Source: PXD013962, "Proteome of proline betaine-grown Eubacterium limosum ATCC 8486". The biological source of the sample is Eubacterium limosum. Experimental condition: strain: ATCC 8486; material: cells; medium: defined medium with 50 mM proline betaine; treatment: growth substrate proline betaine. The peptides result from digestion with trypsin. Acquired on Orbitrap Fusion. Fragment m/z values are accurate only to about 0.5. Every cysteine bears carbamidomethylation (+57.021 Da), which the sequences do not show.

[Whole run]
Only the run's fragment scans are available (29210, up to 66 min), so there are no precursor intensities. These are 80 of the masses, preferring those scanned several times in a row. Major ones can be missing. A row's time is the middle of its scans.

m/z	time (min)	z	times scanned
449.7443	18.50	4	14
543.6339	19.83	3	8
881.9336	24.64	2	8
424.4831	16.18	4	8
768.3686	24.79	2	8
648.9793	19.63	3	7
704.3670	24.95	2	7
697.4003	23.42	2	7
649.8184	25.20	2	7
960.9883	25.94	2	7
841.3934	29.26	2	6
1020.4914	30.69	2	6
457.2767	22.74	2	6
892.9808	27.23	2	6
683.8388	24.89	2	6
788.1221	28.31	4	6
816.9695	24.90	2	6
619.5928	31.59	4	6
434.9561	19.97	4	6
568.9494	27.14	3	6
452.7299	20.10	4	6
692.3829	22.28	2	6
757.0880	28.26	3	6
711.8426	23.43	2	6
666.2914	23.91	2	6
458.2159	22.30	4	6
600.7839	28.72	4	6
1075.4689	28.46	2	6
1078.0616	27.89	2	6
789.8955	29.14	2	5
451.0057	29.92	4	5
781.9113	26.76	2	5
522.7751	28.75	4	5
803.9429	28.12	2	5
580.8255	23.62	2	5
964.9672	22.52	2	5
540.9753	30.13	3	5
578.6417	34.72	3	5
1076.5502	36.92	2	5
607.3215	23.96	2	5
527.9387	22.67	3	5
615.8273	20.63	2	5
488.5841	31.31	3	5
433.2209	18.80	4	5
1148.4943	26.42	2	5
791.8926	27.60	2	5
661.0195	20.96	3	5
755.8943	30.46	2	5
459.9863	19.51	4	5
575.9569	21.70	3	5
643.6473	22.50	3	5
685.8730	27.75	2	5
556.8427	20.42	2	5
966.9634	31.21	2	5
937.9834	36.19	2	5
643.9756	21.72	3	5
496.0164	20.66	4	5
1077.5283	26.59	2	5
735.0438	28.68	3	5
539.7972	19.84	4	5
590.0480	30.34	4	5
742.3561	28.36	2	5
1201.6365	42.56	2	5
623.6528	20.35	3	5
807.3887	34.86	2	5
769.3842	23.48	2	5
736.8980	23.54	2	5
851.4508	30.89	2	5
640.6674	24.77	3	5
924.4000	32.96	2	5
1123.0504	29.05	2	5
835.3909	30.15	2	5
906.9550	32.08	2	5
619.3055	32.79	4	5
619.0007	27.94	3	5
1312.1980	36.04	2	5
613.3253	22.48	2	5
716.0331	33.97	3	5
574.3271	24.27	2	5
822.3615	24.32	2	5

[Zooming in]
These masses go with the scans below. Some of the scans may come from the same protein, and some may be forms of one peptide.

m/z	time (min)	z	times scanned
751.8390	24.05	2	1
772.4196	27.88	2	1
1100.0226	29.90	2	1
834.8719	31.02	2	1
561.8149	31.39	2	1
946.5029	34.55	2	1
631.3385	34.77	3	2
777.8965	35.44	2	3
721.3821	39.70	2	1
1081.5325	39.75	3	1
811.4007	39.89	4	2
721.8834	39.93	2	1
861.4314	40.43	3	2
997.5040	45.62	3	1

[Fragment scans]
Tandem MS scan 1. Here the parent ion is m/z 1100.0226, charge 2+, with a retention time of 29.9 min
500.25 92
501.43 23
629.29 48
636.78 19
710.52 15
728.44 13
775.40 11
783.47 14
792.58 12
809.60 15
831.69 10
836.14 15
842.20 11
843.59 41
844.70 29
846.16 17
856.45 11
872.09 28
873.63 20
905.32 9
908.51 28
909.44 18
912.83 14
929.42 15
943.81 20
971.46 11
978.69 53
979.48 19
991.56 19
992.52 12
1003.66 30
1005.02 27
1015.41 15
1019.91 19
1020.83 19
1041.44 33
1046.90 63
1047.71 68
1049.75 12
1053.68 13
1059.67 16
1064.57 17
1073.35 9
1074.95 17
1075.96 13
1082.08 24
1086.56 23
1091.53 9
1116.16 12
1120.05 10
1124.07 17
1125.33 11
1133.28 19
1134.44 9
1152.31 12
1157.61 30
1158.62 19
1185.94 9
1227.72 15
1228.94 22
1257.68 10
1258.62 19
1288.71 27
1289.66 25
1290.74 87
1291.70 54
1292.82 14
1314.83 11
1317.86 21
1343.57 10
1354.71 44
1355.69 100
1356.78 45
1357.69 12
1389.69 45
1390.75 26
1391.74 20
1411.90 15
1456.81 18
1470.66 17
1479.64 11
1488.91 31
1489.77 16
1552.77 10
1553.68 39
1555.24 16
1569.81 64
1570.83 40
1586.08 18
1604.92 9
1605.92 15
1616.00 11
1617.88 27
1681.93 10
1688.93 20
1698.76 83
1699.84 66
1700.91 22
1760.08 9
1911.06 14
Fragment ions: nothing assigned
Interpretation: no confident match

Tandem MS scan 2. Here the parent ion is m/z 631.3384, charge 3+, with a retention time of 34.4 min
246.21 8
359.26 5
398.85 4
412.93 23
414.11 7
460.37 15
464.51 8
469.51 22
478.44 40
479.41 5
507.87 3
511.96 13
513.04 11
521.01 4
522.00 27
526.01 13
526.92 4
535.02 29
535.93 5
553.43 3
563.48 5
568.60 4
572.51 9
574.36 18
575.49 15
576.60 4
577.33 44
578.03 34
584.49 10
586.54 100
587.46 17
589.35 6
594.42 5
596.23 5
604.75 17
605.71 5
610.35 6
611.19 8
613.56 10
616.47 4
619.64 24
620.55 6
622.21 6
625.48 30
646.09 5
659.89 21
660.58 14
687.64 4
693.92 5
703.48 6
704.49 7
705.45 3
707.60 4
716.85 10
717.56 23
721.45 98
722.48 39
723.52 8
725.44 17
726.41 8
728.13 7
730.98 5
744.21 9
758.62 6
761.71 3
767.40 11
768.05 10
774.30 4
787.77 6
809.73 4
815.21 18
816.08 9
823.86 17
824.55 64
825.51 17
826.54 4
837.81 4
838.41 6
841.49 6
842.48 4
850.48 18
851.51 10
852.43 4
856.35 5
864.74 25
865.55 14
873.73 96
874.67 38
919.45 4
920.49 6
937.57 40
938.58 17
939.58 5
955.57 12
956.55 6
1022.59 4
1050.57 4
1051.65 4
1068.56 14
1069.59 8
Fragment ions:
- y2 +VK, 246.21
- y3 +I, 359.26
- y4 +T, 460.37
- y5 +N, 574.36
- y6 +F, 721.45
- y7 +E, 850.48
- y8 +S, 937.57
- y9 +M, 1068.56
- y9²⁺, 535.02
- y10²⁺ +V, 584.49
- b6, 725.44
- b7²⁺ +V, 412.93
- b8 +M, 955.57
- b8²⁺, 478.44
- b9²⁺ +S, 522.00
- b10²⁺ +E, 586.54
- b11²⁺ +F, 659.89
- b12²⁺ +N, 716.85
- b13²⁺ +T, 767.40
- b14²⁺ +I, 823.86
- b15²⁺ +V, 873.73
- y6-H2O, 703.48
- y8²⁺ or b8-H2O²⁺, 469.51
- y15³⁺ or b10-H2O²⁺, 577.33
- parent-H2O³⁺, 625.48
- y6+i, 722.48
- b6+i, 726.41
- y7+i, 851.51
- y8+i, 938.58
- b8+i, 956.55
- y9+i, 1069.59
Interpretation: YHIPTIVMSEFNTIVK
Confidence: 99%
From: UDP-N-acetylmuramate--L-alanine ligase (murC, A0AAC9QTG1)

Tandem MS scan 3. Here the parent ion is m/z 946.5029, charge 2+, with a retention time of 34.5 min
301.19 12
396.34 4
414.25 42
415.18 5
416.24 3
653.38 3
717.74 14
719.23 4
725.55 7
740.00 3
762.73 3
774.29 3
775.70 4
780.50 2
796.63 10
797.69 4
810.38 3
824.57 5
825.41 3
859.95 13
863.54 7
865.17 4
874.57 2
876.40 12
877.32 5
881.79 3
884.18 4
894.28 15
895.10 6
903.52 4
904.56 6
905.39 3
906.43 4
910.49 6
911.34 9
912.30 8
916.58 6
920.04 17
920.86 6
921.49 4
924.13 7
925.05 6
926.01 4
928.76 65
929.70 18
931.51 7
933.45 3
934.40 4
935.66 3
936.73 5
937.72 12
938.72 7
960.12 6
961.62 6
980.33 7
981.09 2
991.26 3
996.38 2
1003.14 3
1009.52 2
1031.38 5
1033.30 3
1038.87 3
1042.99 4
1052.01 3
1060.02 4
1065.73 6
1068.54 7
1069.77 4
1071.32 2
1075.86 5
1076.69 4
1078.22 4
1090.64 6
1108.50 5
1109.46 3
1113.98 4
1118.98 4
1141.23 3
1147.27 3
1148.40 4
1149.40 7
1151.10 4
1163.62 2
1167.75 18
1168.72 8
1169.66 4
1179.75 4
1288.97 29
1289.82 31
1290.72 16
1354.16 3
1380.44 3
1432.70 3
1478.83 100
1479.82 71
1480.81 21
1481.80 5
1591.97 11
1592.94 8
Fragment ions:
- y9, 1068.54
- y10 +V, 1167.75
- y13 +PTI, 1478.83
- y13²⁺, 740.00
- y14 +I, 1591.97
- b2 +YH, 301.19
- b3 +I, 414.25
- b6 +PTI, 725.55
- b7 +V, 824.57
- b12, 1432.70
- b3-H2O, 396.34
- y14²⁺ or a7, 796.63
- parent-H2O²⁺, 937.72
- b3+i, 415.18
- b7+i, 825.41
- y10+i, 1168.72
- y13+i, 1479.82
- y14+i, 1592.94
Interpretation: YHIPTIVMSEFNTIVK
Confidence: 99%
From: UDP-N-acetylmuramate--L-alanine ligase (murC, A0AAC9QTG1)

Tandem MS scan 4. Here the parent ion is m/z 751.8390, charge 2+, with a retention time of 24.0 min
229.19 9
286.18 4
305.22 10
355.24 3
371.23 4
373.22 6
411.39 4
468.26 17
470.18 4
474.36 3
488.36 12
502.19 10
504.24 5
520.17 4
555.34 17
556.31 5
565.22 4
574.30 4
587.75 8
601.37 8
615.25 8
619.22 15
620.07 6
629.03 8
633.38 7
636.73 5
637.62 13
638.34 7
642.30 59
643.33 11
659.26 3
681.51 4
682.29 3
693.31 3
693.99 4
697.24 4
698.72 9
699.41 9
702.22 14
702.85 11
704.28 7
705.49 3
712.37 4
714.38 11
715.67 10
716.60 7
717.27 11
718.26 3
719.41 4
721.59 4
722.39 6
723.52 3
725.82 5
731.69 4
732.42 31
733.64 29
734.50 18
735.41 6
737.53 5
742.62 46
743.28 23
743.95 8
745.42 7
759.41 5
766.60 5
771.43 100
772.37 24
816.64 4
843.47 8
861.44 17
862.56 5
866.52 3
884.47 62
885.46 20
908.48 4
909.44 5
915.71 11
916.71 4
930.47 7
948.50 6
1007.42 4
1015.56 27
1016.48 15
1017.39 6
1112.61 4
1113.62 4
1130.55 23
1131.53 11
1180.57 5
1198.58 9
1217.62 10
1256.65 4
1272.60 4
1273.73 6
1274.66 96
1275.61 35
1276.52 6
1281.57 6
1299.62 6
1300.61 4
Fragment ions:
- y3 +TGK, 305.22
- y4 +Y, 468.26
- y5 +S, 555.34
- y6 +S, 642.30
- y7 +E, 771.43
- y8 +I, 884.47
- y9 +M, 1015.56
- y10 +D, 1130.55
- y11 +S, 1217.62
- y12 +G, 1274.66
- b2 +VE, 229.19
- b3 +G, 286.18
- b4 +S, 373.22
- b5 +D, 488.36
- b6 +M, 619.22
- b7 +I, 732.42
- b8 +E, 861.44
- b9 +S, 948.50
- b11 +SY, 1198.58
- b12 +T, 1299.62
- y8-H2O, 866.52
- y10-H2O, 1112.61
- y12-H2O, 1256.65
- y12-H2O²⁺, 629.03
- b4-H2O, 355.24
- b5-H2O, 470.18
- b6-H2O, 601.37
- b7-H2O, 714.38
- b8-H2O, 843.47
- b9-H2O, 930.47
- b11-H2O, 1180.57
- b12-H2O, 1281.57
- parent-H2O²⁺, 742.62
- y5+i, 556.31
- b6+i, 620.07
- y6+i, 643.33
- y7+i, 772.37
- b8+i, 862.56
- y8+i, 885.46
- y9+i, 1016.48
- y10+i, 1131.53
- y12+i, 1275.61
- b12+i, 1300.61
Interpretation: VEGSDMIESSYTGK
Confidence: 99%
From: UDP-N-acetylmuramate--L-alanine ligase (murC, A0AAC9QTG1)

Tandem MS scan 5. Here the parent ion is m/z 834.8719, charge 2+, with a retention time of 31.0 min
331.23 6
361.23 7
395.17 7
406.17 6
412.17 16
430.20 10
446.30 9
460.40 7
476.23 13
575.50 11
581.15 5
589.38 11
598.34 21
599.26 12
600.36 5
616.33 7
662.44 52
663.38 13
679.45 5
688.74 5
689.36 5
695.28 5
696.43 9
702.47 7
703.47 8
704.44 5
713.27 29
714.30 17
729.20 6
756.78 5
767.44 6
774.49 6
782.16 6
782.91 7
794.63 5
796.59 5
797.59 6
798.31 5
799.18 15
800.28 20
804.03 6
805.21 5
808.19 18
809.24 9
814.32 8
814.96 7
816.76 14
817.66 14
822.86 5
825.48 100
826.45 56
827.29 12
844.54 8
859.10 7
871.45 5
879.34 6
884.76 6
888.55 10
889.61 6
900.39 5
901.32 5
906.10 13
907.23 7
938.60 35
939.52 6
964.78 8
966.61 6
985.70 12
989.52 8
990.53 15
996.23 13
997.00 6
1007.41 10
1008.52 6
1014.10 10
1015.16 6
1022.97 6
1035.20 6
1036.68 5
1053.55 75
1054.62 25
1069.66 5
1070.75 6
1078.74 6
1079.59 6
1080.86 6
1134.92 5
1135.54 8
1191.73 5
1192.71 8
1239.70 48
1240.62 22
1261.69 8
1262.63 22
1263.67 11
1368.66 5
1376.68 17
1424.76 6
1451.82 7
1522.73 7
Fragment ions:
- y3 +LAK, 331.23
- y4 +D, 446.30
- y5 +E, 575.50
- y6 +S, 662.44
- y7 +Y, 825.48
- y8 +I, 938.60
- y9 +D, 1053.55
- y10 +W, 1239.70
- y11 +E, 1368.66
- b4, 430.20
- b5 +W, 616.33
- b7 +DI, 844.54
- b8 +Y, 1007.41
- b12, 1451.82
- b4-H2O, 412.17
- b5-H2O, 598.34
- b6-H2O, 713.27
- b8-H2O, 989.52
- b8-NH3, 990.53
- y6+i, 663.38
- y8+i, 939.52
- b8+i, 1008.52
- y9+i, 1054.62
- y10+i, 1240.62
Interpretation: EGNEWDIYSEDLAK
Confidence: 99%
From: UDP-N-acetylmuramate--L-alanine ligase (murC, A0AAC9QTG1)

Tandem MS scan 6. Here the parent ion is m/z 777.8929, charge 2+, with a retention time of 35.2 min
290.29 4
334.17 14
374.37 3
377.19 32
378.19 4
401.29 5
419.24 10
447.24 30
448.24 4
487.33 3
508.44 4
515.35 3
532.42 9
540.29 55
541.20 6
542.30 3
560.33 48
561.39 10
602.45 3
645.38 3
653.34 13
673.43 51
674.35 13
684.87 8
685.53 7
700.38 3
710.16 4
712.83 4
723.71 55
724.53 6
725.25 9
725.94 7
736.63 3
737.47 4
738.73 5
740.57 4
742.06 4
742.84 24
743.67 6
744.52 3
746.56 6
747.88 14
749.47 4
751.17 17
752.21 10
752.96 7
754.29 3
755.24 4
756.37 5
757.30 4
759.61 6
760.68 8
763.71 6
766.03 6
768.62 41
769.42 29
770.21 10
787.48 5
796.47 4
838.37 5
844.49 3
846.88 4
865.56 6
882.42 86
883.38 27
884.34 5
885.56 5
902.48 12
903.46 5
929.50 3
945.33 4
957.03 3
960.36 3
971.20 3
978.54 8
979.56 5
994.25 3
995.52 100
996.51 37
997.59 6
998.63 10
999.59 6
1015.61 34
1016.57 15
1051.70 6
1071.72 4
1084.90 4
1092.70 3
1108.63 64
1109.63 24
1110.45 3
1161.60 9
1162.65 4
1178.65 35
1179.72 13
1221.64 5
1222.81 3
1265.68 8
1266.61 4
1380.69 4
Fragment ions:
- y2 +DR, 290.29
- y3 +S, 377.19
- y4 +Y, 540.29
- y5 +I, 653.34
- y7 +ND, 882.42
- y8 +L, 995.52
- y9 +I, 1108.63
- y10 +I, 1221.64
- y11²⁺ +F, 684.87
- y12²⁺ +D, 742.84
- b3 +ADF, 334.17
- b4 +I, 447.24
- b5 +I, 560.33
- b6 +L, 673.43
- b7 +N, 787.48
- b8 +D, 902.48
- b9 +I, 1015.61
- b10 +Y, 1178.65
- b11 +S, 1265.68
- b12 +D, 1380.69
- y8-NH3, 978.54
- b8-NH3, 885.56
- b9-NH3, 998.63
- b10-NH3, 1161.60
- a4, 419.24
- a5, 532.42
- y3+i, 378.19
- b4+i, 448.24
- y4+i, 541.20
- b5+i, 561.39
- b6+i, 674.35
- y7+i, 883.38
- b8+i, 903.46
- y8-NH3+i, 979.56
- y8+i, 996.51
- b9-NH3+i, 999.59
- b9+i, 1016.57
- y9+i, 1109.63
- b10-NH3+i, 1162.65
- b10+i, 1179.72
- y10+i, 1222.81
- b11+i, 1266.61
Interpretation: ADFIILNDIYSDR
Confidence: 99%
From: UDP-N-acetylmuramate--L-alanine ligase (murC, A0AAC9QTG1)

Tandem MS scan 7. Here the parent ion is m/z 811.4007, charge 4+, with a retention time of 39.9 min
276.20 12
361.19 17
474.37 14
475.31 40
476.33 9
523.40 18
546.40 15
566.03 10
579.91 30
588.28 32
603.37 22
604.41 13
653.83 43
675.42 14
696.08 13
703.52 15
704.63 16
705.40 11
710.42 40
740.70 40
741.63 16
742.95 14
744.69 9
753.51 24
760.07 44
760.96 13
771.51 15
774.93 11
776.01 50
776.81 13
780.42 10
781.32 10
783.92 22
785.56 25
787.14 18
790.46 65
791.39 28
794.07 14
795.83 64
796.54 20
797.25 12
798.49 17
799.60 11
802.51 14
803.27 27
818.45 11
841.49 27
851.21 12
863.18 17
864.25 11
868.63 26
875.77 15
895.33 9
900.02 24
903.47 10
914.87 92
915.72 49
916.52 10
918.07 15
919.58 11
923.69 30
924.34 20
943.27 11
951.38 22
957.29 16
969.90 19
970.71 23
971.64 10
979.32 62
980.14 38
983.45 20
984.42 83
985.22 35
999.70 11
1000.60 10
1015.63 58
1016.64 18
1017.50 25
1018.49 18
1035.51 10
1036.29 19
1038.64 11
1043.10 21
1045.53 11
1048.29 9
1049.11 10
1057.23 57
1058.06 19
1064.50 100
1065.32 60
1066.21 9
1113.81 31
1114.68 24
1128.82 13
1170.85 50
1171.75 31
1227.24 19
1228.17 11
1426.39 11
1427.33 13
Fragment ions:
- y4, 475.31
- y5 +A, 546.40
- y6 +E, 675.42
- y7 +D, 790.46
- y8 +I, 903.47
- y9 +N, 1017.50
- y10²⁺ +L, 566.03
- y15²⁺, 863.18
- y17²⁺ +CI, 999.70
- y18²⁺ +S, 1043.10
- b10, 1045.53
- b10²⁺, 523.40
- b11²⁺ +L, 579.91
- b13²⁺ +SC, 703.52
- b14²⁺ +I, 760.07
- b15²⁺ +A, 795.83
- b16²⁺ +C, 875.77
- b18²⁺ +SE, 983.45
- b19²⁺ +F, 1057.23
- b20²⁺ +L, 1113.81
- b21²⁺ +N, 1170.85
- b22²⁺ +I, 1227.24
- y4+i, 476.33
- y7+i, 791.39
- y9+i, 1018.49
Interpretation: IPGEHNVLNALSCIACSEFLNIDEATVQK
Confidence: 99%
From: UDP-N-acetylmuramate--L-alanine ligase (murC, A0AAC9QTG1)

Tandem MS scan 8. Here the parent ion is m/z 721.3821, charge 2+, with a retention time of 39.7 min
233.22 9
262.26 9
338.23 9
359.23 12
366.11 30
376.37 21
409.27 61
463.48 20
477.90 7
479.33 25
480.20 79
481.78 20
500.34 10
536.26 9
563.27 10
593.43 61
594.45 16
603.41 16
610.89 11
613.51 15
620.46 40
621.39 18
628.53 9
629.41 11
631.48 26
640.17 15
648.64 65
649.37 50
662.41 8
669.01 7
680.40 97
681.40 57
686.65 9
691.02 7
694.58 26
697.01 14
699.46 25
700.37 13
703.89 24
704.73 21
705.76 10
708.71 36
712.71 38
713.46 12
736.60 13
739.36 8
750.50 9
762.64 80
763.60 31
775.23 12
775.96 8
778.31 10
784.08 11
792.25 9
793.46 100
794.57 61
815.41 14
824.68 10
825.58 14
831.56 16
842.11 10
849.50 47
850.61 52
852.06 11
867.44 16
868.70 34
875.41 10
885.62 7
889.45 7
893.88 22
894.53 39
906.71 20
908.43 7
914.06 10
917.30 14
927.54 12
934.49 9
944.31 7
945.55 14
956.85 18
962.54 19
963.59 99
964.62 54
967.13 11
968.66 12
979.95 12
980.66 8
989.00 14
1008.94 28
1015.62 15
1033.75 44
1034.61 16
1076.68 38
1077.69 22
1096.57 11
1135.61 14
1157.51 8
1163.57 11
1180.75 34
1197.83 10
Fragment ions:
- y2 +DK, 262.26
- y3 +F, 409.27
- y4 +A, 480.20
- y5 +L, 593.43
- y6 +S, 680.40
- y7 +L, 793.46
- y8 +L, 906.71
- y9 +G, 963.59
- y10 +L, 1076.68
- y11²⁺ +Y, 620.46
- b3 +SDY, 366.11
- b4 +L, 479.33
- b5 +G, 536.26
- b6 +L, 649.37
- b8 +LS, 849.50
- b9 +L, 962.54
- b10 +A, 1033.75
- b11 +F, 1180.75
- y6-H2O, 662.41
- y8-NH3, 889.45
- y12-H2O²⁺, 669.01
- b8-H2O, 831.56
- b10-H2O, 1015.62
- a3, 338.23
- parent-H2O²⁺, 712.71
- y5+i, 594.45
- y7+i, 794.57
- y9+i, 964.62
- b10+i, 1034.61
- y10+i, 1077.69
Interpretation: SDYLGLLSLAFDK
Confidence: 99%
From: UDP-N-acetylmuramate--L-alanine ligase (murC, A0AAC9QTG1)

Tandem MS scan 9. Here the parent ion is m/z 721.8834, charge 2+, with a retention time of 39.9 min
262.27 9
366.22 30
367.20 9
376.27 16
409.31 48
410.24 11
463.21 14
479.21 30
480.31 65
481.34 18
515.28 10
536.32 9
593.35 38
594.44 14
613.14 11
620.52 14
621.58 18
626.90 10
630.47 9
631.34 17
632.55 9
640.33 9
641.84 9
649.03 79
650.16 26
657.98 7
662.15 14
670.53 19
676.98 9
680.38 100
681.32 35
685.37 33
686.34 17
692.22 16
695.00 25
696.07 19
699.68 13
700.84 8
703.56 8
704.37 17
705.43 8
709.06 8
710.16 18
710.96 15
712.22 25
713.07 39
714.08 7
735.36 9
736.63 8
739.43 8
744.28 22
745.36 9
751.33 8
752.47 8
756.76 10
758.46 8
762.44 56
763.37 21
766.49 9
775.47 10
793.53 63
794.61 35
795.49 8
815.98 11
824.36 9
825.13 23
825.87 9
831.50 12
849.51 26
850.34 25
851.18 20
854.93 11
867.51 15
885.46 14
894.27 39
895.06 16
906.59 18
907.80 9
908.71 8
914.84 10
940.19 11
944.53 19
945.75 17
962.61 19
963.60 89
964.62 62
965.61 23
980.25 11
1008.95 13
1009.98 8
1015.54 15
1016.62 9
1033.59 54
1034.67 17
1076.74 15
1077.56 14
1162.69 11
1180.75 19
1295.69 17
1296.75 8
Fragment ions:
- y2 +DK, 262.27
- y3 +F, 409.31
- y4 +A, 480.31
- y5 +L, 593.35
- y6 +S, 680.38
- y7 +L, 793.53
- y8 +L, 906.59
- y9 +G, 963.60
- y10 +L, 1076.74
- y11²⁺ +Y, 620.52
- b3 +SDY, 366.22
- b4 +L, 479.21
- b5 +G, 536.32
- b7 +LL, 762.44
- b8 +S, 849.51
- b9 +L, 962.61
- b10 +A, 1033.59
- b11 +F, 1180.75
- b12 +D, 1295.69
- y4-NH3, 463.21
- y7-H2O, 775.47
- b6-H2O, 631.34
- b8-H2O, 831.50
- b9-H2O, 944.53
- b10-H2O, 1015.54
- b11-H2O, 1162.69
- b3+i, 367.20
- y3+i, 410.24
- y4+i, 481.34
- y5+i, 594.44
- y6+i, 681.32
- b7+i, 763.37
- y7+i, 794.61
- y9+i, 964.62
- b10-H2O+i, 1016.62
- b10+i, 1034.67
- b12+i, 1296.75
Interpretation: SDYLGLLSLAFDK with an M+1 precursor
Confidence: 99%
From: UDP-N-acetylmuramate--L-alanine ligase (murC, A0AAC9QTG1)

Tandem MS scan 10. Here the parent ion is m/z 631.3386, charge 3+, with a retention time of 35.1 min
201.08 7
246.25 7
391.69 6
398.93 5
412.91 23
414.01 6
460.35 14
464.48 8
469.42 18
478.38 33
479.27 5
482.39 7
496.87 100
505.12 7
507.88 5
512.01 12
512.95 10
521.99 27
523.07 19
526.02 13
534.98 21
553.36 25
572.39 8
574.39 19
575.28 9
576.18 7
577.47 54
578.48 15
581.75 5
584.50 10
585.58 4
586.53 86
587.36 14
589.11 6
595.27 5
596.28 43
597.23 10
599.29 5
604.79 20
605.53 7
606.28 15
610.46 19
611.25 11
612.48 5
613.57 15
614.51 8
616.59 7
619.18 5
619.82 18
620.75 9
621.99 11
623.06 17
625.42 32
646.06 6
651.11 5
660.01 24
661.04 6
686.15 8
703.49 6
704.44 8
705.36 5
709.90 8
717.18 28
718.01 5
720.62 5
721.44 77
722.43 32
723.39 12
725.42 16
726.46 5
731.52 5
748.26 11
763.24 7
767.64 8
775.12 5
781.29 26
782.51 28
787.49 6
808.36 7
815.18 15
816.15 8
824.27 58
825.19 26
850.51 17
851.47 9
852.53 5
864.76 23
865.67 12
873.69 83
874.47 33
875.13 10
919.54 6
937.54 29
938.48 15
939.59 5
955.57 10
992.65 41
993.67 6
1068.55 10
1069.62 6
The same precursor as scan 2. The peaks in common include scan 2's y4, y5, y6, y7, y8, y9, y9²⁺ and y10²⁺.
Fragment ions:
- y2 +VK, 246.25
- y4 +TI, 460.35
- y5 +N, 574.39
- y6 +F, 721.44
- y7 +E, 850.51
- y8 +S, 937.54
- y9 +M, 1068.55
- y9²⁺, 534.98
- y10²⁺ +V, 584.50
- b6, 725.42
- b7²⁺ +V, 412.91
- b8 +M, 955.57
- b8²⁺, 478.38
- b9²⁺ +S, 521.99
- b10²⁺ +E, 586.53
- b11²⁺ +F, 660.01
- b12²⁺ +N, 717.18
- b13²⁺ +T, 767.64
- b14²⁺ +I, 824.27
- b15²⁺ +V, 873.69
- y6-H2O, 703.49
- y6-NH3, 704.44
- y8²⁺ or b8-H2O²⁺, 469.42
- b10-H2O²⁺ or y15³⁺, 577.47
- parent-H2O³⁺, 625.42
- y5+i, 575.28
- y6-NH3+i, 705.36
- y6+i, 722.43
- b6+i, 726.46
- y7+i, 851.47
- y8+i, 938.48
- y9+i, 1069.62
Interpretation: YHIPTIVMSEFNTIVK
Confidence: 99%
From: UDP-N-acetylmuramate--L-alanine ligase (murC, A0AAC9QTG1)

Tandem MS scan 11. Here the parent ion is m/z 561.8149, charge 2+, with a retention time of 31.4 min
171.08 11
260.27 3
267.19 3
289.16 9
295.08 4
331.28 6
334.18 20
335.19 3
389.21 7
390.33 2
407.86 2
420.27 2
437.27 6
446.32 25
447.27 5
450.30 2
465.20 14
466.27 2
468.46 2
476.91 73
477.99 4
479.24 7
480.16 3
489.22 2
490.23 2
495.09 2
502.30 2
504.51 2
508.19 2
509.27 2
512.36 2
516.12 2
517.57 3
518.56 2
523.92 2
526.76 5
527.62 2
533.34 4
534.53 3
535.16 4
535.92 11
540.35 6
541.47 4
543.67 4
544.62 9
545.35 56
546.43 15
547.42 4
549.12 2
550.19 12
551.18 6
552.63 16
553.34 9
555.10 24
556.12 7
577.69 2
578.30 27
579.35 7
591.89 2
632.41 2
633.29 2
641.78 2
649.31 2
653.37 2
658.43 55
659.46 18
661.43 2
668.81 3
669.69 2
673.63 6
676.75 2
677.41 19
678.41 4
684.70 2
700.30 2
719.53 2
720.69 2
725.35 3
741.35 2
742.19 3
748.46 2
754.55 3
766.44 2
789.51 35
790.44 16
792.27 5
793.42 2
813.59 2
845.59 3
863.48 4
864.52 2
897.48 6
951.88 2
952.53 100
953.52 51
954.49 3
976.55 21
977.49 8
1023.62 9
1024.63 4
Fragment ions:
- y2 +LK, 260.27
- y3 +A, 331.28
- y4 +D, 446.32
- y5 +V, 545.35
- y6 +L, 658.43
- y7 +M, 789.51
- y8 +Y, 952.53
- y8²⁺, 476.91
- y9 +A, 1023.62
- b2 +VA, 171.08
- b3 +Y, 334.18
- b4 +M, 465.20
- b5 +L, 578.30
- b6 +V, 677.41
- b8 +DA, 863.48
- b9 +L, 976.55
- a4, 437.27
- parent-H2O²⁺, 552.63
- b4+i, 466.27
- y5+i, 546.43
- b5+i, 579.35
- y6+i, 659.46
- b6+i, 678.41
- y7+i, 790.44
- b8+i, 864.52
- y8+i, 953.52
- b9+i, 977.49
- y9+i, 1024.63
Interpretation: VAYMLVDALK
Confidence: 99%
From: UDP-N-acetylmuramate--L-alanine ligase (murC, A0AAC9QTG1)

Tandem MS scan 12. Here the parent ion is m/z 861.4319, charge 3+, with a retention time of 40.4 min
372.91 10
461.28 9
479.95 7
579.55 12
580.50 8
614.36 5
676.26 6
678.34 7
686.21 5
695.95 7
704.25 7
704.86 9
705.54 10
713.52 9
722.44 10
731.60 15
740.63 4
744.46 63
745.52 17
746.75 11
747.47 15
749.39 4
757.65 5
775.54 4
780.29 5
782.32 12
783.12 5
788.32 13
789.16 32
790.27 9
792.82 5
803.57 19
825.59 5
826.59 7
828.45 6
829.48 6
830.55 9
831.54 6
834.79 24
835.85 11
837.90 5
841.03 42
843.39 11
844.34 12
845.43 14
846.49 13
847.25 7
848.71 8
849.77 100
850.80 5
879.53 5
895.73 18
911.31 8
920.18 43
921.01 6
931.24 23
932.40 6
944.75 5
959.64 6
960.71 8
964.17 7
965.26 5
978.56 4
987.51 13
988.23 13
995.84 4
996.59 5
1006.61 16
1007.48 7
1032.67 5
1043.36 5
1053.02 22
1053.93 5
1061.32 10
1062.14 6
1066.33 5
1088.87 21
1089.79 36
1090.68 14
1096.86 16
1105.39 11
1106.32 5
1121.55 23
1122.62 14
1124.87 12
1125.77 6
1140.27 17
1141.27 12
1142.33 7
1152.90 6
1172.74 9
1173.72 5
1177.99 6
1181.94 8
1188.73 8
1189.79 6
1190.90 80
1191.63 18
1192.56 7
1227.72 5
Fragment ions:
- y5, 461.28
- y8 +PSV, 744.46
- y8²⁺, 372.91
- y10 +FD, 1006.61
- y11 +D, 1121.55
- y13²⁺ +YA, 678.34
- y15²⁺ +LH, 803.57
- y17²⁺ +AL, 895.73
- y18²⁺ +A, 931.24
- y19²⁺ +I, 987.51
- y21²⁺ +SM, 1096.86
- y22²⁺ +S, 1140.27
- y23²⁺ +T, 1190.90
- b7, 722.44
- b12, 1227.72
- b12²⁺, 614.36
- b13²⁺ +Y, 695.95
- b15²⁺ +AD, 789.16
- b17²⁺ +FD, 920.18
- b21²⁺, 1105.39
- b14²⁺ or y21³⁺, 731.60
- y8+i, 745.52
- y10+i, 1007.48
- y11+i, 1122.62
Interpretation: TTTSSMIAALLHYADFDPSVSIGGK
Confidence: 99%
From: UDP-N-acetylmuramate--L-alanine ligase (murC, A0AAC9QTG1)

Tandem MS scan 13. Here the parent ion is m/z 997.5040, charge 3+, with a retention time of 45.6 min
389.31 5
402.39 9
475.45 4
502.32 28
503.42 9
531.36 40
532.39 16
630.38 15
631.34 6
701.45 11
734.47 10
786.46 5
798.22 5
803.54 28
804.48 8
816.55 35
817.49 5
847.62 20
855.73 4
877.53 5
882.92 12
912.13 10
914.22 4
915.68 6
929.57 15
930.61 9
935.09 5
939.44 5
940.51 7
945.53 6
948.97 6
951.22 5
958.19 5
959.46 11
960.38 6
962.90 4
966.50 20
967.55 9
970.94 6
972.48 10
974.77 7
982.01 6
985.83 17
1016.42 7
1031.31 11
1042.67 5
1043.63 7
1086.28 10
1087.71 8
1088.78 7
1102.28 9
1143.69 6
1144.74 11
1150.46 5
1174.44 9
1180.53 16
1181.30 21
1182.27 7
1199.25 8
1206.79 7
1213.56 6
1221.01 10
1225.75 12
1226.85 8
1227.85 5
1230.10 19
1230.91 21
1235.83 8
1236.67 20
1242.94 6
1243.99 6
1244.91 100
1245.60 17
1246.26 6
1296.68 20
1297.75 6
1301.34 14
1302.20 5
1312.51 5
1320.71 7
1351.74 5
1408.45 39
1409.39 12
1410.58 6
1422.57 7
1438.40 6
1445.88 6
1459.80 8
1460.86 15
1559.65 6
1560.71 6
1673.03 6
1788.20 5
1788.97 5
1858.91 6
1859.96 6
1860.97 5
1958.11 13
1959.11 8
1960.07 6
Fragment ions:
- y3 +NLR, 402.39
- y4 +E, 531.36
- y5 +V, 630.38
- y6 +A, 701.45
- y8 +LD, 929.57
- y10 +DV, 1143.69
- y15²⁺, 847.62
- y16²⁺ +A, 882.92
- y17²⁺ +I, 939.44
- y23²⁺, 1244.91
- y24²⁺ +L, 1301.34
- b4, 389.31
- b5 +L, 502.32
- b12, 1225.75
- b13 +A, 1296.68
- b14 +Y, 1459.80
- b20²⁺, 1031.31
- b21²⁺ +L, 1087.71
- b23²⁺ +DA, 1180.53
- b24²⁺ +V, 1230.10
- b26²⁺ +EN, 1351.74
- b27²⁺ +L, 1408.45
- y23-H2O²⁺, 1235.83
- b19-H2O²⁺, 972.48
- y7 or b16²⁺, 816.55
- b5+i, 503.42
- y4+i, 532.39
- y5+i, 631.34
- y8+i, 930.61
- b12+i, 1226.85
- b13+i, 1297.75
Interpretation: FGAILPPDGLMIAYGDSQDVLDAVENLR with an M+1 precursor
Confidence: 99%
From: UDP-N-acetylmuramate--L-alanine ligase (murC, A0AAC9QTG1)

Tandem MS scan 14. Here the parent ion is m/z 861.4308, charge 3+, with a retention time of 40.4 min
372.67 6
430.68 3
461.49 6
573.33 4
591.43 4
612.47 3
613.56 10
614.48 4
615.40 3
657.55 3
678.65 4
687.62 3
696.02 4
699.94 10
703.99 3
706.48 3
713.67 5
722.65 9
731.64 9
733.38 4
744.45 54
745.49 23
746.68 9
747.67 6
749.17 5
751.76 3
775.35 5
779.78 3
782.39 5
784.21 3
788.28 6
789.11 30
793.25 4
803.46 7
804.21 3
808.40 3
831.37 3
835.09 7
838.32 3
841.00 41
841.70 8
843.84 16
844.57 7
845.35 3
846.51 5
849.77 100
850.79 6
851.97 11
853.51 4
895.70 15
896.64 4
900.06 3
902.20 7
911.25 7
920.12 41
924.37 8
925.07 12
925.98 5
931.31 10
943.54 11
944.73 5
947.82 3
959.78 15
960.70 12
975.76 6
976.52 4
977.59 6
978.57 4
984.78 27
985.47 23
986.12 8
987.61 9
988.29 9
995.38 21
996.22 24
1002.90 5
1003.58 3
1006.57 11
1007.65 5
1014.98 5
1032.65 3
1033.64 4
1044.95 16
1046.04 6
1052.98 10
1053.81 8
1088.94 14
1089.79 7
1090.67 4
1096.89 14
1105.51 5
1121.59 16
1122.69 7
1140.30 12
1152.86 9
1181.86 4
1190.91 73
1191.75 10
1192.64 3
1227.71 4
The same precursor as scan 12 and at about the same time. The peaks in common include scan 12's y11, y15²⁺, y17²⁺, y18²⁺, y19²⁺, y21²⁺, y22²⁺ and y23²⁺.
Fragment ions:
- y8, 744.45
- y10 +FD, 1006.57
- y11 +D, 1121.59
- y15²⁺, 803.46
- y17²⁺ +AL, 895.70
- y18²⁺ +A, 931.31
- y19²⁺ +I, 987.61
- y21²⁺ +SM, 1096.89
- y22²⁺ +S, 1140.30
- y23²⁺ +T, 1190.91
- b10, 977.59
- b12 +LH, 1227.71
- b15²⁺ +YAD, 789.11
- b17²⁺ +FD, 920.12
- b22-H2O²⁺, 1152.86
- b14²⁺ or y21³⁺, 731.64
- y8+i, 745.49
- b10+i, 978.57
- y10+i, 1007.65
- y11+i, 1122.69
Interpretation: TTTSSMIAALLHYADFDPSVSIGGK
Confidence: 99%
From: UDP-N-acetylmuramate--L-alanine ligase (murC, A0AAC9QTG1)

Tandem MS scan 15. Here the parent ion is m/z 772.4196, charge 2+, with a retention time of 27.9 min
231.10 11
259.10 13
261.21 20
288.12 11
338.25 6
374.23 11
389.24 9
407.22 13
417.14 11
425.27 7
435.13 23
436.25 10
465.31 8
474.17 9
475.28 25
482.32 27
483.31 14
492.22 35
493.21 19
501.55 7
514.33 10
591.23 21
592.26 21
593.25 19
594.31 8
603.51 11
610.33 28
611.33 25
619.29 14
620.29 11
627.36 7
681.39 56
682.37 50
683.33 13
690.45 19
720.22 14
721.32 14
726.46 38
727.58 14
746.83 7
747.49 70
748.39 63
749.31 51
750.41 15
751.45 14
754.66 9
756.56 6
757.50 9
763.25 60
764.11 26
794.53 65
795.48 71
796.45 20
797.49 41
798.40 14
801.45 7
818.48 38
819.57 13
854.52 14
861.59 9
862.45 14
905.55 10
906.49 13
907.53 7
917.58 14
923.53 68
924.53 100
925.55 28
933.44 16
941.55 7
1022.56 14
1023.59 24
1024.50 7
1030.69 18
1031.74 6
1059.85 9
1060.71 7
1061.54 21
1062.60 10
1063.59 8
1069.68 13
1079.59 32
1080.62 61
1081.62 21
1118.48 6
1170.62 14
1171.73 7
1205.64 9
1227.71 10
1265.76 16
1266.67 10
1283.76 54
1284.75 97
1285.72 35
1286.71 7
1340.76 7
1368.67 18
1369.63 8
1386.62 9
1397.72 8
Fragment ions:
- y2 +NK, 261.21
- y4 +TI, 475.28
- y5 +Q, 603.51
- y6 +S, 690.45
- y7 +G, 747.49
- y8 +A, 818.48
- y9 +V, 917.58
- y10 +L, 1030.69
- b5, 514.33
- b6 +L, 627.36
- b7 +V, 726.46
- b8 +A, 797.49
- b9 +G, 854.52
- b10 +S, 941.55
- b11 +Q, 1069.68
- b12 +T, 1170.62
- b13 +I, 1283.76
- b14 +N, 1397.72
- y8-NH3, 801.45
- y13-NH3, 1340.76
- b10-H2O, 923.53
- b13-H2O, 1265.76
- y3 or y7²⁺, 374.23
- parent-H2O²⁺, 763.25
- b7+i, 727.58
- b8+i, 798.40
- y8+i, 819.57
- y10+i, 1031.74
- b12+i, 1171.73
Interpretation: ADDLVLVAGSQTINK
Confidence: 99%
From: UDP-N-acetylmuramate--L-alanine ligase (murC, A0AAC9QTG1)

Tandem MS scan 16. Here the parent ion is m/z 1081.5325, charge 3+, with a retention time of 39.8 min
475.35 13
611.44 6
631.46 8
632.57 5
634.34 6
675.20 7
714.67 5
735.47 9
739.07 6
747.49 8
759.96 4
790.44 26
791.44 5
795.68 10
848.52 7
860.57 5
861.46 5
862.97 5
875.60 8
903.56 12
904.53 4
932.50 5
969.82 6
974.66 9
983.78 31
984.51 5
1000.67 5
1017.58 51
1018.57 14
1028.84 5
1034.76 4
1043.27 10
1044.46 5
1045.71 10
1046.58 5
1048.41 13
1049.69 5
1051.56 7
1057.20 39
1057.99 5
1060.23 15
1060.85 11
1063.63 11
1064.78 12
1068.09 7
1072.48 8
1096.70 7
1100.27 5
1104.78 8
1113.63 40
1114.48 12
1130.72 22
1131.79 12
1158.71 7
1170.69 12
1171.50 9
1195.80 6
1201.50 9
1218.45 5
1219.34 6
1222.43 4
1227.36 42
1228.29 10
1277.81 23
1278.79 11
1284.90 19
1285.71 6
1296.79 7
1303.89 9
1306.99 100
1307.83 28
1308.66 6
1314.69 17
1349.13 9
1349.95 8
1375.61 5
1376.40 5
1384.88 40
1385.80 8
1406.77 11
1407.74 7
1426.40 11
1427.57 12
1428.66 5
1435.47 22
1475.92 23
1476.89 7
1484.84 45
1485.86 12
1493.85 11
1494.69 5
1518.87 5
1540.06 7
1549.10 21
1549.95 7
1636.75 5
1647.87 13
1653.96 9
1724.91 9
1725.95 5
Same neutral mass as scan 7, at another charge and at about the same time. Shared peaks include that scan's b21²⁺, b22²⁺, y4, y7, y8, y9, y15²⁺ and y18²⁺.
Fragment ions:
- y4, 475.35
- y7 +DEA, 790.44
- y8 +I, 903.56
- y9 +N, 1017.58
- y11 +FL, 1277.81
- y12 +E, 1406.77
- y13 +S, 1493.85
- y14 +C, 1653.96
- y15 +A, 1724.91
- y15²⁺, 862.97
- y18²⁺ +SCI, 1043.27
- b7, 747.49
- b8 +L, 860.57
- b10 +NA, 1045.71
- b11 +L, 1158.71
- b14 +SCI, 1518.87
- b14²⁺, 759.96
- b15²⁺ +A, 795.68
- b16²⁺ +C, 875.60
- b18²⁺ +SE, 983.78
- b19²⁺ +F, 1057.20
- b20²⁺ +L, 1113.63
- b21²⁺ +N, 1170.69
- b22²⁺ +I, 1227.36
- b23²⁺ +D, 1284.90
- b24²⁺ +E, 1349.13
- b25²⁺ +A, 1384.88
- b26²⁺ +T, 1435.47
- b27²⁺ +V, 1484.84
- b28²⁺ +Q, 1549.10
- b20-H2O²⁺, 1104.78
- b26-H2O²⁺, 1426.40
- b9 or b18-H2O²⁺, 974.66
- y10 or a11, 1130.72
- y7+i, 791.44
- y8+i, 904.53
- y9+i, 1018.57
- b10+i, 1046.58
- y11+i, 1278.79
- y12+i, 1407.74
- y13+i, 1494.69
- y15+i, 1725.95
Interpretation: IPGEHNVLNALSCIACSEFLNIDEATVQK
Confidence: 99%
From: UDP-N-acetylmuramate--L-alanine ligase (murC, A0AAC9QTG1)

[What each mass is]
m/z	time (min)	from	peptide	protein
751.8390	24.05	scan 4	VEGSDMIESSYTGK	murC
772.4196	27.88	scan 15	ADDLVLVAGSQTINK	murC
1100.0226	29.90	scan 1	unassigned	-
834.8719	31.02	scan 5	EGNEWDIYSEDLAK	murC
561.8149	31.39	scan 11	VAYMLVDALK	murC
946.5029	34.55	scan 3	YHIPTIVMSEFNTIVK	murC
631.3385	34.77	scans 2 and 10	YHIPTIVMSEFNTIVK	murC
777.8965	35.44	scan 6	ADFIILNDIYSDR	murC
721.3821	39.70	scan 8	SDYLGLLSLAFDK	murC
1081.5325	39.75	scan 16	IPGEHNVLNALSCIACSEFLNIDEATVQK	murC
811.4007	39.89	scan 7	IPGEHNVLNALSCIACSEFLNIDEATVQK	murC
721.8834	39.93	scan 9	SDYLGLLSLAFDK with an M+1 precursor	murC
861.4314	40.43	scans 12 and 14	TTTSSMIAALLHYADFDPSVSIGGK	murC
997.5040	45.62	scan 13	FGAILPPDGLMIAYGDSQDVLDAVENLR with an M+1 precursor	murC

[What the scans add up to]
- Scans 2, 3, 4, 5, 6, 7, 8, 9, 10, 11, 12, 13, 14, 15 and 16: 10 peptides of UDP-N-acetylmuramate--L-alanine ligase (murC, A0AAC9QTG1). These scans cover residues 40-53, 104-116, 127-151, 213-240, 285-313, 388-414, 420-435 and 443-467 of its 471 residues.